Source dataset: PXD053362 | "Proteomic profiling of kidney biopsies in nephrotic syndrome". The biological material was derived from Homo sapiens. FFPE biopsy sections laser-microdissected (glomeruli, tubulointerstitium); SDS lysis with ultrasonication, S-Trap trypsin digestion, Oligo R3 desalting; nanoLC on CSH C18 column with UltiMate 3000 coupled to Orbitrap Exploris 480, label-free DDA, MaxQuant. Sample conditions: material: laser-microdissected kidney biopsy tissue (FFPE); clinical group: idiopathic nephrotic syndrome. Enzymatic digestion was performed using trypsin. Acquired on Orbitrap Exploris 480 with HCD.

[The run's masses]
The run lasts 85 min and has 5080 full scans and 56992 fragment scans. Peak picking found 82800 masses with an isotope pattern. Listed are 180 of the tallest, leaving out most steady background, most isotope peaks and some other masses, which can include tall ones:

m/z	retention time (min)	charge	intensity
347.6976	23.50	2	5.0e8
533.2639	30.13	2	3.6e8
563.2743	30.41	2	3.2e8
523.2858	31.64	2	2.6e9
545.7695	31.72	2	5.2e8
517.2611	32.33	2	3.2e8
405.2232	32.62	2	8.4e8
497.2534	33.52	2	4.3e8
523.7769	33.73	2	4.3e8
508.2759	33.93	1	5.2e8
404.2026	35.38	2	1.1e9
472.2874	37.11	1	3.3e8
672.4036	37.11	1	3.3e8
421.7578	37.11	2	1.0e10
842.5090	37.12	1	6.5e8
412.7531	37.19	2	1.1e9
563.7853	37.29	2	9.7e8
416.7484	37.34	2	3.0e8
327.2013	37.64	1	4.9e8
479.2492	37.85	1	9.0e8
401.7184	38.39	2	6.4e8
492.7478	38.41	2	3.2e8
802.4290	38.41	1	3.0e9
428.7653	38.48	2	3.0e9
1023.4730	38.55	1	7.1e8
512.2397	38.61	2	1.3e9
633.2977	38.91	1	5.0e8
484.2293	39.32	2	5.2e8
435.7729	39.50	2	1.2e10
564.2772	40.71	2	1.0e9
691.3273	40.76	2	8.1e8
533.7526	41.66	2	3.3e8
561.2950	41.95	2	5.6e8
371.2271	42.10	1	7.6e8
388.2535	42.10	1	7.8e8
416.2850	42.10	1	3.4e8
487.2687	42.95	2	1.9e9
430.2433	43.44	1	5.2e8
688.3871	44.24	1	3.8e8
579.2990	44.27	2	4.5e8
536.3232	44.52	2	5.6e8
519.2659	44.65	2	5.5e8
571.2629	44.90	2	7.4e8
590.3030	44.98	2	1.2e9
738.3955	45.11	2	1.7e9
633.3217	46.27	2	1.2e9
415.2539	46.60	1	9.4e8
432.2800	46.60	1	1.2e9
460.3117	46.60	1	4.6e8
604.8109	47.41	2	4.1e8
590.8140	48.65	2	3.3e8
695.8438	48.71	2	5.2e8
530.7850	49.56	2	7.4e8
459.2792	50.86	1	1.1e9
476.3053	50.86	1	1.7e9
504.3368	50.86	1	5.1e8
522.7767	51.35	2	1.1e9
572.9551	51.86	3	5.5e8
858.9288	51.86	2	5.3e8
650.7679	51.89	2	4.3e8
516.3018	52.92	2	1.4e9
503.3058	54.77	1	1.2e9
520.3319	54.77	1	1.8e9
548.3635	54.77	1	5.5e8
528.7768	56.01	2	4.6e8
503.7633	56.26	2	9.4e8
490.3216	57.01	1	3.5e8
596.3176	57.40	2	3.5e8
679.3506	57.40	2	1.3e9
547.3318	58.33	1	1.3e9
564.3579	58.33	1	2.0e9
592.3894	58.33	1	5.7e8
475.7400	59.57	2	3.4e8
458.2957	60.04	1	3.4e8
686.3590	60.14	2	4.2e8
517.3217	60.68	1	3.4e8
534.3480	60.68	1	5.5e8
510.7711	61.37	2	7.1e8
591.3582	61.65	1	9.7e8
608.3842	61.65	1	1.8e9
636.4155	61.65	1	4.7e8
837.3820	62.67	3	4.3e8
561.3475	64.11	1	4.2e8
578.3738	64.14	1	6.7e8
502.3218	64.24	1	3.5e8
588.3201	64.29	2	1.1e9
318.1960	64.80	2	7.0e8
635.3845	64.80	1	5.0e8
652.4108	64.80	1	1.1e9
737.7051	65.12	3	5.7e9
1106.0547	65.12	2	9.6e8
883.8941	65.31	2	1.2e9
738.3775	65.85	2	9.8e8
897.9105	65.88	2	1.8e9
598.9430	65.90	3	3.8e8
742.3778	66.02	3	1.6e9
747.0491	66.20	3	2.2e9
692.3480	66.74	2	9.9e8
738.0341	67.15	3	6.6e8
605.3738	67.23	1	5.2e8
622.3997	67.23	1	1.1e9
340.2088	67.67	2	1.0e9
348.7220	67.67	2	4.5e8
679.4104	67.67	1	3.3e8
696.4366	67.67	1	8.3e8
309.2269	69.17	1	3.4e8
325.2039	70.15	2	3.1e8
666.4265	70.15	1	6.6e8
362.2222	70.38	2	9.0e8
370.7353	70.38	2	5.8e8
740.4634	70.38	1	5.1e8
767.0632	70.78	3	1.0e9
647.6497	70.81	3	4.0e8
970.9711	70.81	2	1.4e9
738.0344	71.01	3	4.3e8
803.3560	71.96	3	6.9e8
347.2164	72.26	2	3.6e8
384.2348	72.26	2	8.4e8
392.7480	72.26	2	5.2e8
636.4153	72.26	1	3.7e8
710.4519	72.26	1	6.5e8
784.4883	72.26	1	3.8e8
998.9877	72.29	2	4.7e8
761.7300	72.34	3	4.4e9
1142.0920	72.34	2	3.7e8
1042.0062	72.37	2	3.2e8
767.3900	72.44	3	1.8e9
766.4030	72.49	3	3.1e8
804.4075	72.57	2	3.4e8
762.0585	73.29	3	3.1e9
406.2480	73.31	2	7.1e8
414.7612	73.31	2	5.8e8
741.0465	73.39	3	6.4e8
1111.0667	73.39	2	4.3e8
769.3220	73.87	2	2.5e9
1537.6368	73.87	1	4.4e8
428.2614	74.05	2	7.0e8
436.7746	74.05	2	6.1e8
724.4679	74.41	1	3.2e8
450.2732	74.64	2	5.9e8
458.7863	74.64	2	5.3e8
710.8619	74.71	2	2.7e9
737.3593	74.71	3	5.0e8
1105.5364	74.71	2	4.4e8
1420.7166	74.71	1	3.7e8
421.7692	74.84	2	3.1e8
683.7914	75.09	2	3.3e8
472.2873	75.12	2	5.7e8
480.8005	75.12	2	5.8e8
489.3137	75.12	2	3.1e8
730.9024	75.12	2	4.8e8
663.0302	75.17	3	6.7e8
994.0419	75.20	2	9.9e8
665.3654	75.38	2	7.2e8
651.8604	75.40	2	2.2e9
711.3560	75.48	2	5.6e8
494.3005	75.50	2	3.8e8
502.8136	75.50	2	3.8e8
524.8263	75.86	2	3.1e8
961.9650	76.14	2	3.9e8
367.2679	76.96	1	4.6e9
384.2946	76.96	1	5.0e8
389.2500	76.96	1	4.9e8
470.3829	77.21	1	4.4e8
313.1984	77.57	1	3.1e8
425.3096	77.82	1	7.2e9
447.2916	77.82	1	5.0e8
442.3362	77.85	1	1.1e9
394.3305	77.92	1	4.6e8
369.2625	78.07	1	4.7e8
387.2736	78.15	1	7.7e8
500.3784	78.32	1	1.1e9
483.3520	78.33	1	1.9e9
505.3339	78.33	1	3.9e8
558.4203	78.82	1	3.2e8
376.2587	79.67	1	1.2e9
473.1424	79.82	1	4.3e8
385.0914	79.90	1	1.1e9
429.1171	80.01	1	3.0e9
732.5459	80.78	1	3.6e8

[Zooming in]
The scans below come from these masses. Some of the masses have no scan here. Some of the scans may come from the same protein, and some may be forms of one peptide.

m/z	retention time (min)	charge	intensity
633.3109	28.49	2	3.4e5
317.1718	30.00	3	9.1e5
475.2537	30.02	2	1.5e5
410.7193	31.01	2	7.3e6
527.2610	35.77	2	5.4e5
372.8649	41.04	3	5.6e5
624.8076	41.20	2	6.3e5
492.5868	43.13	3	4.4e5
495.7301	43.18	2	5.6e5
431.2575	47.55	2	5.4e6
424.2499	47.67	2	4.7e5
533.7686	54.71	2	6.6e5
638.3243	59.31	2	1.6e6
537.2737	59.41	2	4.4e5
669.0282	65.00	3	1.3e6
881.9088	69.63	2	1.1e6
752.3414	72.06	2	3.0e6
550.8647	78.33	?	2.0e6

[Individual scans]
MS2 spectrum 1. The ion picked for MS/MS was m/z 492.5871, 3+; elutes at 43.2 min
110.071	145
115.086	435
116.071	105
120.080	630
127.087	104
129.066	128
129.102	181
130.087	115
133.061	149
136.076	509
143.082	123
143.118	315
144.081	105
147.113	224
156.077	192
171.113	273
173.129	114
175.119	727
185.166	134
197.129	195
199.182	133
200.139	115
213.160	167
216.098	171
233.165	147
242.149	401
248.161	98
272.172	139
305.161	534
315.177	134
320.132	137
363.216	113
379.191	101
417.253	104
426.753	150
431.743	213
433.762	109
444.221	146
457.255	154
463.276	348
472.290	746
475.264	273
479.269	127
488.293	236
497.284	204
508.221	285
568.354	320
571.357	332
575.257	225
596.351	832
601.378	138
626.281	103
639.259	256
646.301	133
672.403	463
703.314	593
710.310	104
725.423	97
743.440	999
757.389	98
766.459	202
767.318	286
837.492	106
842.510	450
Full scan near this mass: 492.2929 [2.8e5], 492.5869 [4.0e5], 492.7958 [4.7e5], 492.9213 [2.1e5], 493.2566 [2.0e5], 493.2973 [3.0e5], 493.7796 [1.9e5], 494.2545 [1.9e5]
Possible identities:
  ARPATVLGAMEM[Oxidation]GR (confidence 0.90)
  ARPATVLGAM[Oxidation]EMGR (confidence 0.05)
These differ only in where the modification sits.
Protein: Aldo-keto reductase family 7 member A3 (AKR7A3, O95154) (or a close relative)
Interpreted peaks (best match): 175.119 -> y1; 242.149 -> int(LGA); 315.177 -> y3-CH4SO; 320.132 -> y5++; 444.221 -> y4-CH4SO; 479.269 -> b5-H2O; 497.284 -> b5; 508.221 -> y4; 568.354 -> a6; 575.257 -> y5-CH4SO; 596.351 -> b6; 639.259 -> y5; 646.301 -> y6-CH4SO; 766.459 -> b8; 767.318 -> y7; 837.492 -> b9

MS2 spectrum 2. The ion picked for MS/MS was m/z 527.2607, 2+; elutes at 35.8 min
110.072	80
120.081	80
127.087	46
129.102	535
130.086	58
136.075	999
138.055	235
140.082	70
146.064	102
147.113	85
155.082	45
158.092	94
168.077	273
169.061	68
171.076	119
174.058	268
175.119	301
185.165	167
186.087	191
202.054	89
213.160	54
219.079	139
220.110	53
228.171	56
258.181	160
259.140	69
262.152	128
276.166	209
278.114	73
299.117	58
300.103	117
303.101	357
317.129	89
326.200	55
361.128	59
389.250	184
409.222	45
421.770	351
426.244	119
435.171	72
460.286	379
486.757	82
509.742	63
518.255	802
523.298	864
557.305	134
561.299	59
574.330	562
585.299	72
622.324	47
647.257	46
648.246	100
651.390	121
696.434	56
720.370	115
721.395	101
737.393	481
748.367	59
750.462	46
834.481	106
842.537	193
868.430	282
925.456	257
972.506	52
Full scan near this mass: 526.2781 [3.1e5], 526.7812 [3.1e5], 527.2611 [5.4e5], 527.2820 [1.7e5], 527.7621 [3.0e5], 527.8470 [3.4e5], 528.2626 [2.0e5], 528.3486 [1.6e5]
Possible identities:
  QGMYNAITR (confidence 0.99)
Protein: Aldo-keto reductase family 7 member A3 (AKR7A3, O95154)
Interpreted peaks: 136.075 -> imm. Y; 158.092 -> a2; 168.077 -> b2-H2O; 169.061 -> b2-NH3; 175.119 -> y1; 186.087 -> b2; 259.140 -> y2-NH3; 276.166 -> y2; 278.114 -> int(YN); 299.117 -> b3-H2O; 300.103 -> b3-NH3; 317.129 -> b3; 389.250 -> y3; 460.286 -> y4; 518.255 -> parent-H2O++; 557.305 -> y5-NH3; 574.330 -> y5; 647.257 -> b6-H2O; 648.246 -> b6-NH3; 720.370 -> y6-NH3; 737.393 -> y6; 868.430 -> y7; 925.456 -> y8

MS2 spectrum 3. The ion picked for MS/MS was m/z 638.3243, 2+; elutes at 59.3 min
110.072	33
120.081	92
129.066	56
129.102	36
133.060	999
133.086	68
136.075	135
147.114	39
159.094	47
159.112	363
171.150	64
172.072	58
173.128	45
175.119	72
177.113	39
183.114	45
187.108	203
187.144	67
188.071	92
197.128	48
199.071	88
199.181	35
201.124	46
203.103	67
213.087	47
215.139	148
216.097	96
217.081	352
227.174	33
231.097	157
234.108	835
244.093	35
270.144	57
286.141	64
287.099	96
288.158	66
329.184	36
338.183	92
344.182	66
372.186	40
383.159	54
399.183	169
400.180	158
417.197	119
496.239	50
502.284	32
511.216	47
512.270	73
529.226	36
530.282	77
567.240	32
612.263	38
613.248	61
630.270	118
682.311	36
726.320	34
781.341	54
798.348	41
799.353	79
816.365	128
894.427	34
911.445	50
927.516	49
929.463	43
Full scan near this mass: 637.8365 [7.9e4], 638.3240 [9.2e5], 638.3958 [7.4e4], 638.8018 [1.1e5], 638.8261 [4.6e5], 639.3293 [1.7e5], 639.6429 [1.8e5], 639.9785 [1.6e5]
Possible identities:
  SVTELNGDIITN (confidence 0.99)
Protein: Fatty acid-binding protein, liver (FABP1, P07148) (or a close relative)
Interpreted peaks: 133.060 -> y1; 159.112 -> a2; 172.072 -> int(NG); 173.128 -> int(VT-CO); 183.114 -> int(VT-H2O); 187.108 -> b2; 187.144 -> int(IT-CO); 197.128 -> int(IT-H2O); 199.181 -> int(II-CO); 201.124 -> int(VT); 203.103 -> int(TE-CO); 213.087 -> int(TE-H2O); 215.139 -> int(IT); 216.097 -> y2-H2O; 217.081 -> y2-NH3; 227.174 -> int(II); 231.097 -> int(TE); 234.108 -> y2; 270.144 -> b3-H2O; 286.141 -> int(GDI); 287.099 -> int(NGD); 288.158 -> b3; 329.184 -> y3-H2O; 344.182 -> int(TEL); 399.183 -> b4-H2O; 400.180 -> int(LNGD); 417.197 -> b4; 502.284 -> a5; 512.270 -> b5-H2O; 530.282 -> b5; 799.353 -> b8-NH3; 816.365 -> b8; 911.445 -> b9-H2O; 929.463 -> b9

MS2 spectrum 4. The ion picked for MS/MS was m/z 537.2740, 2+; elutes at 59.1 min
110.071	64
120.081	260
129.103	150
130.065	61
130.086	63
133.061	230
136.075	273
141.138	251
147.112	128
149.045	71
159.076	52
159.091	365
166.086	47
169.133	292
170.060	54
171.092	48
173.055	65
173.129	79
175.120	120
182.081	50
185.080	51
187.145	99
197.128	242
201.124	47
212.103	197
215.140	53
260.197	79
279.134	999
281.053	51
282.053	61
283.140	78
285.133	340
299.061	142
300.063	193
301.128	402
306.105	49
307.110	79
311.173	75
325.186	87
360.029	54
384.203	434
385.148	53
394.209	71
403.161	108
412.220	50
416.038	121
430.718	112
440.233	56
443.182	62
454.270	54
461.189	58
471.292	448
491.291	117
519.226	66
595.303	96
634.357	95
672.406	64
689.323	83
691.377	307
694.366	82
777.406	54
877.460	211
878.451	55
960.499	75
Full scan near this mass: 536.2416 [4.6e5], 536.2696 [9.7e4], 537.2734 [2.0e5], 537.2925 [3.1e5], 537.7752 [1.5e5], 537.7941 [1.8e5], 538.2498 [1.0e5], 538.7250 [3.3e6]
Possible identities:
  FHVPNVTPY (confidence 0.99)
Protein: Angiotensin-converting enzyme (ACE, P12821)
Interpreted peaks: 110.071 -> imm. H; 120.081 -> imm. F; 136.075 -> imm. Y; 182.081 -> y1; 279.134 -> y2; 285.133 -> b2; 311.173 -> int(VPN); 384.203 -> b3; 412.220 -> int(PNVT); 595.303 -> b5; 694.366 -> b6; 777.406 -> b7-H2O

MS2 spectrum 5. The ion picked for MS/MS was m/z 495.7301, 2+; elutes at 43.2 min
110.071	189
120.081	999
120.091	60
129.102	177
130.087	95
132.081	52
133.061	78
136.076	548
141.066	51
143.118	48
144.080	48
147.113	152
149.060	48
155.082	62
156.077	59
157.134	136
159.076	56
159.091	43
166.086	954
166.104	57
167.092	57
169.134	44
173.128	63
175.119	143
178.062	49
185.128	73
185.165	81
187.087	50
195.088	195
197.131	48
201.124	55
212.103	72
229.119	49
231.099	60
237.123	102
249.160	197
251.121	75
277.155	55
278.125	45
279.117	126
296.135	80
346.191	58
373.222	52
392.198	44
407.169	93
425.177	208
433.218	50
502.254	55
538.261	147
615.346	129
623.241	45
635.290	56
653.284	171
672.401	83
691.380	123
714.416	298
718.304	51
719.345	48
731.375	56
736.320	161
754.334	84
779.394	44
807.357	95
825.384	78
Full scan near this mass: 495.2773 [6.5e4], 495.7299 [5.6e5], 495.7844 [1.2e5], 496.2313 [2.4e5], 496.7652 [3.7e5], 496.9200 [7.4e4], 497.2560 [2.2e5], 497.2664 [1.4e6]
Possible identities:
  GHTEIDTAF (confidence 0.80)
  GHTELDTAF (confidence 0.20)
I/L variants: identical fragment masses.
Protein: Aldo-keto reductase family 7 member A3 (AKR7A3, O95154) (or a close relative)
Interpreted peaks (best match): 110.071 -> imm. H; 120.081 -> imm. F; 166.086 -> y1; 167.092 -> a2; 195.088 -> b2; 201.124 -> int(ID-CO); 229.119 -> int(ID); 231.099 -> int(TE); 237.123 -> y2; 278.125 -> b3-H2O; 296.135 -> b3; 407.169 -> b4-H2O; 425.177 -> b4; 538.261 -> b5; 653.284 -> b6; 736.320 -> b7-H2O; 754.334 -> b7; 807.357 -> b8-H2O

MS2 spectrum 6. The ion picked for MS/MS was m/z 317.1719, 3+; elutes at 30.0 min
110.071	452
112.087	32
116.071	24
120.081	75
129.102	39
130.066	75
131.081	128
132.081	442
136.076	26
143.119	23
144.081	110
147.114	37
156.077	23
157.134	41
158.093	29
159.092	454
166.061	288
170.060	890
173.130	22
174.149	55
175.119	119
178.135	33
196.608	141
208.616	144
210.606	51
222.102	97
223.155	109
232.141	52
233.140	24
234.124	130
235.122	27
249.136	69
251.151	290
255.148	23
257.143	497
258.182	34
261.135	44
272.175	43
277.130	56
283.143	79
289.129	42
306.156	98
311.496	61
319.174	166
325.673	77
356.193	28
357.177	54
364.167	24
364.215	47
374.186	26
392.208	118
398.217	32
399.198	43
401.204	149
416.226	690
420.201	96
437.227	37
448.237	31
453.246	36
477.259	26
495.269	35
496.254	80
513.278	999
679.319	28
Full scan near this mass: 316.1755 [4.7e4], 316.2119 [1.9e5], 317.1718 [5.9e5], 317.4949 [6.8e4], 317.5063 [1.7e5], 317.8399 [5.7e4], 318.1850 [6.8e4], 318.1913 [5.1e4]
Possible identities:
  WIHPPSGR (confidence 0.99)
Protein: Adenylate kinase 4, mitochondrial (AK4, P27144)
Interpreted peaks: 110.071 -> imm. H; 112.087 -> imm. R-NH3; 158.093 -> y1-NH3; 159.092 -> imm. W; 175.119 -> y1; 208.616 -> y4++; 223.155 -> int(IH-CO); 232.141 -> y2; 251.151 -> int(IH); 257.143 -> y5++; 272.175 -> a2; 311.496 -> parent-NH3+++; 319.174 -> y3; 325.673 -> y6++; 398.217 -> y4-H2O; 399.198 -> y4-NH3; 416.226 -> y4; 437.227 -> b3; 495.269 -> y5-H2O; 496.254 -> y5-NH3; 513.278 -> y5

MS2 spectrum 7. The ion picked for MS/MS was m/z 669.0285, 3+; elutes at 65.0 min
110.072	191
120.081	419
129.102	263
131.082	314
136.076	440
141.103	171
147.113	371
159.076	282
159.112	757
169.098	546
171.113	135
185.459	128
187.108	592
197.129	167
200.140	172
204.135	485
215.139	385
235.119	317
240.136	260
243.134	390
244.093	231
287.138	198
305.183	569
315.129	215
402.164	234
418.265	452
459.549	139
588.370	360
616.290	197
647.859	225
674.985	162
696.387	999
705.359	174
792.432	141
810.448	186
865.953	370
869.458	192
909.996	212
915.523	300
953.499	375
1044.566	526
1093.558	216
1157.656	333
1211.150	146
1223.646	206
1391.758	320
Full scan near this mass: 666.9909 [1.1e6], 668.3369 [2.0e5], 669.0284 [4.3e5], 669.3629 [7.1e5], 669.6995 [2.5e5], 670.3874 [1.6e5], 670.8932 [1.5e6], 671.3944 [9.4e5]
Possible identities:
  VSAQDLPHIENGGVAVLTGK (confidence 0.99)
Protein: Apoptosis-inducing factor 1, mitochondrial (AIFM1, O95831)
Interpreted peaks: 110.072 -> imm. H; 129.102 -> y1-H2O; 131.082 -> int(SA-CO); 147.113 -> y1; 159.076 -> int(SA); 159.112 -> a2; 169.098 -> b2-H2O; 171.113 -> int(VA); 187.108 -> b2; 197.129 -> int(LT-H2O); 204.135 -> y2; 215.139 -> int(LT); 235.119 -> int(PH); 240.136 -> b3-H2O; 243.134 -> int(IE); 244.093 -> int(QD); 287.138 -> int(SAQ); 305.183 -> y3; 315.129 -> int(AQD); 402.164 -> int(SAQD); 418.265 -> y4; 588.370 -> y6; 647.859 -> y13++; 696.387 -> y14++; 810.448 -> y16++; 865.953 -> y17-NH3++; 909.996 -> y18++; 915.523 -> y10; 953.499 -> y19++; 1044.566 -> y11; 1157.656 -> y12; 1391.758 -> y14

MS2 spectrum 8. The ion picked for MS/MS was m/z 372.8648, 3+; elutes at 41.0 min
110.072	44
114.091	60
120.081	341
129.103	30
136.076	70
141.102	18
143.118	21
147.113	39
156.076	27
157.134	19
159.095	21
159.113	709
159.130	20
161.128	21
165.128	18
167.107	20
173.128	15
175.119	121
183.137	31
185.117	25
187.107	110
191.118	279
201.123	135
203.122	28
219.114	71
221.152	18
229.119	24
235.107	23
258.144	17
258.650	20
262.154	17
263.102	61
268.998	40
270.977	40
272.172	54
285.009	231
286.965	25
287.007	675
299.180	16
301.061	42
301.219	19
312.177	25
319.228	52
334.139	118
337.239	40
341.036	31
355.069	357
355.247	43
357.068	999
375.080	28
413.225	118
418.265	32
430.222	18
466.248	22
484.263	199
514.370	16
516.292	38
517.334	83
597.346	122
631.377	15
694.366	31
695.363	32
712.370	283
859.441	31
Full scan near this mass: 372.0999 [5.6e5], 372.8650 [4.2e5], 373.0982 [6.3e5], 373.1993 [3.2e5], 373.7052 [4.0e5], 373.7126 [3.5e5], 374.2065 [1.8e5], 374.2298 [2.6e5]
Possible identities:
  SVAFDLATHR (confidence 0.99)
Protein: Methylmalonyl-CoA mutase, mitochondrial (MMUT, P22033)
Interpreted peaks: 110.072 -> imm. H; 120.081 -> imm. F; 159.113 -> a2; 175.119 -> y1; 187.107 -> b2; 258.144 -> b3; 299.180 -> y5++; 312.177 -> y2; 334.139 -> int(AFD); 413.225 -> y3; 430.222 -> y7++; 466.248 -> y4-H2O; 484.263 -> y4; 597.346 -> y5; 694.366 -> y6-H2O; 712.370 -> y6; 859.441 -> y7

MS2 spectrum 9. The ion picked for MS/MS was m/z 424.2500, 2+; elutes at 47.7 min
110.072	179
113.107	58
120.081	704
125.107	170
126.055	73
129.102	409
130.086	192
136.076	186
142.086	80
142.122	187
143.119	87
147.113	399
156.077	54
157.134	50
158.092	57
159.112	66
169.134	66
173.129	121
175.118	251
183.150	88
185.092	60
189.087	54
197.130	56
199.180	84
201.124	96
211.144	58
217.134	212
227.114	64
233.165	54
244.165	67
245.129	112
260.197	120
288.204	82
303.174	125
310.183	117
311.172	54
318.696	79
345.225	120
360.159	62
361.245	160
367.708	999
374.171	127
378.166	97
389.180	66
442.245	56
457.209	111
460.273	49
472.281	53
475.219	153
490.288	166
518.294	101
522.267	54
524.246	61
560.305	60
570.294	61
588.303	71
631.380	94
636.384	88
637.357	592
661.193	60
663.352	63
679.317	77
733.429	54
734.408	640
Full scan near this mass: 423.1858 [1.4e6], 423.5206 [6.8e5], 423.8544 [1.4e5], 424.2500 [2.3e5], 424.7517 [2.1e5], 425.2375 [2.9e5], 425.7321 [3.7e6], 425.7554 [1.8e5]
Possible identities:
  IPFETLK (confidence 0.99)
Protein: Adenylate kinase 4, mitochondrial (AK4, P27144)
Interpreted peaks: 120.081 -> imm. F; 129.102 -> y1-H2O; 130.086 -> y1-NH3; 147.113 -> y1; 183.150 -> a2; 211.144 -> b2; 217.134 -> int(PF-CO); 245.129 -> int(PF); 260.197 -> y2; 361.245 -> y3; 367.708 -> y6++; 374.171 -> int(PFE); 378.166 -> int(FET); 472.281 -> y4-H2O; 475.219 -> int(PFET); 490.288 -> y4; 560.305 -> a5; 570.294 -> b5-H2O; 588.303 -> b5; 637.357 -> y5; 734.408 -> y6

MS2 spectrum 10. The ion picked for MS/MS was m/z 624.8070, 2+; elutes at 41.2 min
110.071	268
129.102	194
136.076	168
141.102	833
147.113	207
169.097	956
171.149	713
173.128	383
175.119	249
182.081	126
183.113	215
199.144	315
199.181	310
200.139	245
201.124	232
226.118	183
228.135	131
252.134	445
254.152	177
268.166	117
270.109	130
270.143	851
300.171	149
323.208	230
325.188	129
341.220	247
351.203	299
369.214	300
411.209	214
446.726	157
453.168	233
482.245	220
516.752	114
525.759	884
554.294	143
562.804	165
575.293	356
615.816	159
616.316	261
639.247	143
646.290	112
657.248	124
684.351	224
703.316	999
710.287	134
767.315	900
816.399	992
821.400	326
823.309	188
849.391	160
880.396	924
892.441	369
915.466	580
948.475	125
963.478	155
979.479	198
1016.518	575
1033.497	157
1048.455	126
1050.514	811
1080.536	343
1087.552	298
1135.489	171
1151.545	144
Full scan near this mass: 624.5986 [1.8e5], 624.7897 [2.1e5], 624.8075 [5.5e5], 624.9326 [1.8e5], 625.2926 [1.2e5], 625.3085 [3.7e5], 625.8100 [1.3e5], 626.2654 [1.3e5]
Relative to scan 1, this peptide measures about 227.14 Da lighter. Recurring here: that scan's y1, y5 and y7. Moved by the same mass: that scan's b5 to 270.143 (b3 here), b6 to 369.214 (b4 here).
Possible identities:
  PATVLGAMEM[Oxidation]GR (confidence 0.65)
  PATVLGAM[Oxidation]EMGR (confidence 0.35)
These differ only in where the modification sits.
Protein: Aldo-keto reductase family 7 member A3 (AKR7A3, O95154) (or a close relative)
Interpreted peaks (best match): 141.102 -> a2; 169.097 -> b2; 175.119 -> y1; 252.134 -> b3-H2O; 270.143 -> b3; 341.220 -> a4; 351.203 -> b4-H2O; 369.214 -> b4; 639.247 -> y5; 703.316 -> y7-CH4SO; 710.287 -> y6; 767.315 -> y7; 816.399 -> y8-CH4SO; 880.396 -> y8; 915.466 -> y9-CH4SO; 979.479 -> y9; 1016.518 -> y10-CH4SO; 1080.536 -> y10; 1087.552 -> y11-CH4SO; 1151.545 -> y11

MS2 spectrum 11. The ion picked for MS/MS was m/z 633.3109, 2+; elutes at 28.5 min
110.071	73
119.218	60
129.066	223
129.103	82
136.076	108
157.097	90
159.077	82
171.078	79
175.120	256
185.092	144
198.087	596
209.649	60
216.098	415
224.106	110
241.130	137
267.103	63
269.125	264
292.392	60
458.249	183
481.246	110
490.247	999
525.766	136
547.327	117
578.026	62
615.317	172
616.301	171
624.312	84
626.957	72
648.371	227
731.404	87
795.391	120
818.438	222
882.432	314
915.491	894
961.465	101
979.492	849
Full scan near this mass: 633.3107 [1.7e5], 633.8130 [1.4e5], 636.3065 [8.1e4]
Possible identities:
  GASAPSM[Oxidation]TSATLR (confidence 0.99)
Protein: Aldo-keto reductase family 7 member A3 (AKR7A3, O95154)
Interpreted peaks: 129.066 -> b2; 157.097 -> int(PS-CO); 159.077 -> int(AS); 175.120 -> y1; 185.092 -> int(PS); 198.087 -> b3-H2O; 216.098 -> b3; 269.125 -> b4-H2O; 458.249 -> y9-CH4SO++; 481.246 -> y9-H2O++; 490.247 -> y9++; 525.766 -> y10++; 547.327 -> y5; 624.312 -> parent-H2O++; 648.371 -> y6; 731.404 -> y7-CH4SO; 795.391 -> y7; 818.438 -> y8-CH4SO; 882.432 -> y8; 915.491 -> y9-CH4SO; 961.465 -> y9-H2O; 979.492 -> y9

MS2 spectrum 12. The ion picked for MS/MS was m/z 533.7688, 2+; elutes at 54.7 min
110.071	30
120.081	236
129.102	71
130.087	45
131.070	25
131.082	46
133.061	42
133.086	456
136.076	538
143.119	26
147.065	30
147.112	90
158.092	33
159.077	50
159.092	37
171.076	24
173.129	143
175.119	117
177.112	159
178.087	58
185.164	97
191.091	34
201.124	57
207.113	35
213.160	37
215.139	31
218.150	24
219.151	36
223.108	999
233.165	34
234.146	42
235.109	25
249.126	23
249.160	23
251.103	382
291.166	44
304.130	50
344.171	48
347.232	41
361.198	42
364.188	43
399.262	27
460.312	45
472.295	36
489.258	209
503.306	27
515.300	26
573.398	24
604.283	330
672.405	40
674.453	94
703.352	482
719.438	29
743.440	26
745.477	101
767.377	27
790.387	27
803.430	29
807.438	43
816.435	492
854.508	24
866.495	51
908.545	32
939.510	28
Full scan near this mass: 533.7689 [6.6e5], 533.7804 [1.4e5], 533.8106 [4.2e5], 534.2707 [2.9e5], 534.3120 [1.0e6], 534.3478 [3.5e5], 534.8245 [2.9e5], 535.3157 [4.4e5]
Possible identities:
  SYLVDQWR (confidence 0.99)
Protein: Angiotensin-converting enzyme (ACE, P12821)
Interpreted peaks: 136.076 -> imm. Y; 158.092 -> y1-NH3; 159.092 -> imm. W; 175.119 -> y1; 185.164 -> int(LV-CO); 213.160 -> int(LV); 223.108 -> a2; 251.103 -> b2; 344.171 -> y2-NH3; 361.198 -> y2; 364.188 -> b3; 489.258 -> y3; 604.283 -> y4; 703.352 -> y5; 816.435 -> y6

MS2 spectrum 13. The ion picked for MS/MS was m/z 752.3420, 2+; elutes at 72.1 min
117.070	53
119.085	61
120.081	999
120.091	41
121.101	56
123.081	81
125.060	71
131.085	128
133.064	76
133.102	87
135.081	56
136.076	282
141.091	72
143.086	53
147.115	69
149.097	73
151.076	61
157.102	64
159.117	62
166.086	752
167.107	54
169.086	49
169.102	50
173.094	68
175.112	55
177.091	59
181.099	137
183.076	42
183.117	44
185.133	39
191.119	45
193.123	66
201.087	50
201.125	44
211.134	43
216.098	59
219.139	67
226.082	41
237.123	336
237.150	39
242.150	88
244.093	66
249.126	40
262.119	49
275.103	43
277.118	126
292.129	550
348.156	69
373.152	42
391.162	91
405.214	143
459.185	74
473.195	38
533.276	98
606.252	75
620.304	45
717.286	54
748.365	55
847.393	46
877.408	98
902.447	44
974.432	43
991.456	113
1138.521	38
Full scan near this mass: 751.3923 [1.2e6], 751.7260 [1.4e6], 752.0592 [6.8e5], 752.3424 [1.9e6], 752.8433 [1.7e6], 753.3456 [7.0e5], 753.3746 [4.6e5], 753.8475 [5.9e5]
Possible identities:
  YQLQSQENFEAF (confidence 0.99)
Protein: Fatty acid-binding protein, liver (FABP1, P07148)
Interpreted peaks: 120.081 -> imm. F; 136.076 -> imm. Y; 166.086 -> y1; 173.094 -> int(EA-CO); 183.076 -> int(EA-H2O); 201.087 -> int(EA); 216.098 -> int(QS); 226.082 -> int(EN-H2O); 237.123 -> y2; 242.150 -> int(QL); 244.093 -> int(EN); 249.126 -> int(FE-CO); 262.119 -> int(NF); 275.103 -> b2-NH3; 277.118 -> int(FE); 292.129 -> b2; 348.156 -> y3-H2O; 373.152 -> int(ENF-H2O); 391.162 -> int(ENF); 405.214 -> b3; 459.185 -> int(SQEN); 533.276 -> b4; 620.304 -> b5; 748.365 -> b6; 877.408 -> b7; 974.432 -> b8-NH3; 991.456 -> b8; 1138.521 -> b9

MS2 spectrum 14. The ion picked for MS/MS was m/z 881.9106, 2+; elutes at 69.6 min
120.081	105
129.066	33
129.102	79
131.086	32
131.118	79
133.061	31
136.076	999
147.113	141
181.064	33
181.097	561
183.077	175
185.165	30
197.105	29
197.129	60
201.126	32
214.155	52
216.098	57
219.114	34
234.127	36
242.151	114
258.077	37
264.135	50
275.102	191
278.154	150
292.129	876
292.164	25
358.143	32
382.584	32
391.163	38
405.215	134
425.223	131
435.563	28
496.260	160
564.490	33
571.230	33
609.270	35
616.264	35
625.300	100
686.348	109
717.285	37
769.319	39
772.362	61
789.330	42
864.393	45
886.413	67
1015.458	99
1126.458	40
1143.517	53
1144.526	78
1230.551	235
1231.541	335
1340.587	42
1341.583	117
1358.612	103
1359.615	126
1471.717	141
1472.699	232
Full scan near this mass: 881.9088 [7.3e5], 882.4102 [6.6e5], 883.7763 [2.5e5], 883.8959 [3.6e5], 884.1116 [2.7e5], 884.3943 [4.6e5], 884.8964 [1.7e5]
Relative to scan 13, this peptide measures about 259.14 Da heavier. The peaks in common include that scan's b2 and b3. Shifted by that mass: scan 13's y1 to 425.223 (y3 here), y2 to 496.260 (y4 here).
Possible identities:
  YQLQSQENFEAFMK (confidence 0.99)
Protein: Fatty acid-binding protein, liver (FABP1, P07148)
Interpreted peaks: 120.081 -> imm. F; 129.102 -> y1-H2O; 136.076 -> imm. Y; 147.113 -> y1; 214.155 -> int(QL-CO); 216.098 -> int(QS); 219.114 -> int(AF); 242.151 -> int(QL); 264.135 -> a2; 275.102 -> b2-NH3; 278.154 -> y2; 292.129 -> b2; 391.163 -> int(ENF); 405.215 -> b3; 425.223 -> y3; 496.260 -> y4; 625.300 -> y5; 772.362 -> y6; 886.413 -> y7; 1015.458 -> y8; 1143.517 -> y9; 1230.551 -> y10; 1340.587 -> y11-H2O; 1341.583 -> y11-NH3; 1358.612 -> y11; 1359.615 -> y11 13C

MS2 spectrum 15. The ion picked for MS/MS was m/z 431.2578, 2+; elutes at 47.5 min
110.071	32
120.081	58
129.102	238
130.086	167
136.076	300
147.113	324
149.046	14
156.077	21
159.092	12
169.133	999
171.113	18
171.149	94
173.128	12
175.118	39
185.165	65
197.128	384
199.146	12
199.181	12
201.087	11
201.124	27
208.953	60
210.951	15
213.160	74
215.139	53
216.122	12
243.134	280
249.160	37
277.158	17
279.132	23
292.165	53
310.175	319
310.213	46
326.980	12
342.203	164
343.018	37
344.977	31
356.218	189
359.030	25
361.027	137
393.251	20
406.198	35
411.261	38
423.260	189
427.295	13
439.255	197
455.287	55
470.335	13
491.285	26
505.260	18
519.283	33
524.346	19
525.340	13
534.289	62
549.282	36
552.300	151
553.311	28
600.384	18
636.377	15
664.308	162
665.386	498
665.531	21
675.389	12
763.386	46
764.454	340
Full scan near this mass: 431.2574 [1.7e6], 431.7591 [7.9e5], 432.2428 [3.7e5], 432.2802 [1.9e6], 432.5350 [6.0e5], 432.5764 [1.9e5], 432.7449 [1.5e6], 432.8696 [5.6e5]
Possible identities:
  PVIELYK (confidence 0.99)
Protein: Adenylate kinase 4, mitochondrial (AK4, P27144)
Interpreted peaks: 129.102 -> y1-H2O; 130.086 -> y1-NH3; 136.076 -> imm. Y; 147.113 -> y1; 169.133 -> a2; 185.165 -> int(VI-CO); 197.128 -> b2; 213.160 -> int(VI); 215.139 -> int(IE-CO); 243.134 -> int(IE); 292.165 -> y2-H2O; 310.175 -> y2; 310.213 -> b3; 342.203 -> int(VIE); 356.218 -> int(IEL); 406.198 -> int(ELY); 411.261 -> a4; 423.260 -> y3; 439.255 -> b4; 455.287 -> int(VIEL); 519.283 -> int(IELY); 534.289 -> y4-H2O; 552.300 -> y4; 665.386 -> y5; 764.454 -> y6

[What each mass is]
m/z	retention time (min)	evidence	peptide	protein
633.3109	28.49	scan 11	GASAPSM[Oxidation]TSATLR	AKR7A3
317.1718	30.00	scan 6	WIHPPSGR	AK4
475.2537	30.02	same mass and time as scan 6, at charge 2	WIHPPSGR	AK4
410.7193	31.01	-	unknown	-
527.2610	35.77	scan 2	QGMYNAITR	AKR7A3
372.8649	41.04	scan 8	SVAFDLATHR	MMUT
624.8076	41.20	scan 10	PATVLGAMEM[Oxidation]GR (site uncertain)	AKR7A3 (or a close relative)
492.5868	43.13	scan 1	ARPATVLGAMEM[Oxidation]GR (site uncertain)	AKR7A3 (or a close relative)
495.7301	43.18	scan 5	GHTEIDTAF (I or L uncertain)	AKR7A3 (or a close relative)
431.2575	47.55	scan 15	PVIELYK	AK4
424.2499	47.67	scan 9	IPFETLK	AK4
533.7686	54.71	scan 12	SYLVDQWR	ACE
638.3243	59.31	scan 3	SVTELNGDIITN	FABP1 (or a close relative)
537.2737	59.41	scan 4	FHVPNVTPY	ACE
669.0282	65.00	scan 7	VSAQDLPHIENGGVAVLTGK	AIFM1
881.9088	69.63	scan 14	YQLQSQENFEAFMK	FABP1
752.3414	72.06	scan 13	YQLQSQENFEAF	FABP1
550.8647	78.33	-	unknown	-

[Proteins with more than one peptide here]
- Scans 1, 2, 5, 10 and 11: 5 peptides of Aldo-keto reductase family 7 member A3 (AKR7A3, O95154). These scans cover residues 8-21, 39-47, 169-177 and 257-269 of its 331 residues. 3 of the peptides could also come from a close relative.
- Scans 3, 13 and 14: 3 peptides of Fatty acid-binding protein, liver (FABP1, P07148). These scans cover residues 7-20 and 100-111 of its 127 residues. 1 of the peptides could also come from a close relative.
- Scans 4 and 12: 2 peptides of Angiotensin-converting enzyme (ACE, P12821). These scans cover residues 519-527 and 1066-1073 of its 1306 residues.
- Scans 6, 9 and 15: 3 peptides of Adenylate kinase 4, mitochondrial (AK4, P27144). These scans cover residues 114-120, 127-134 and 180-186 of its 223 residues.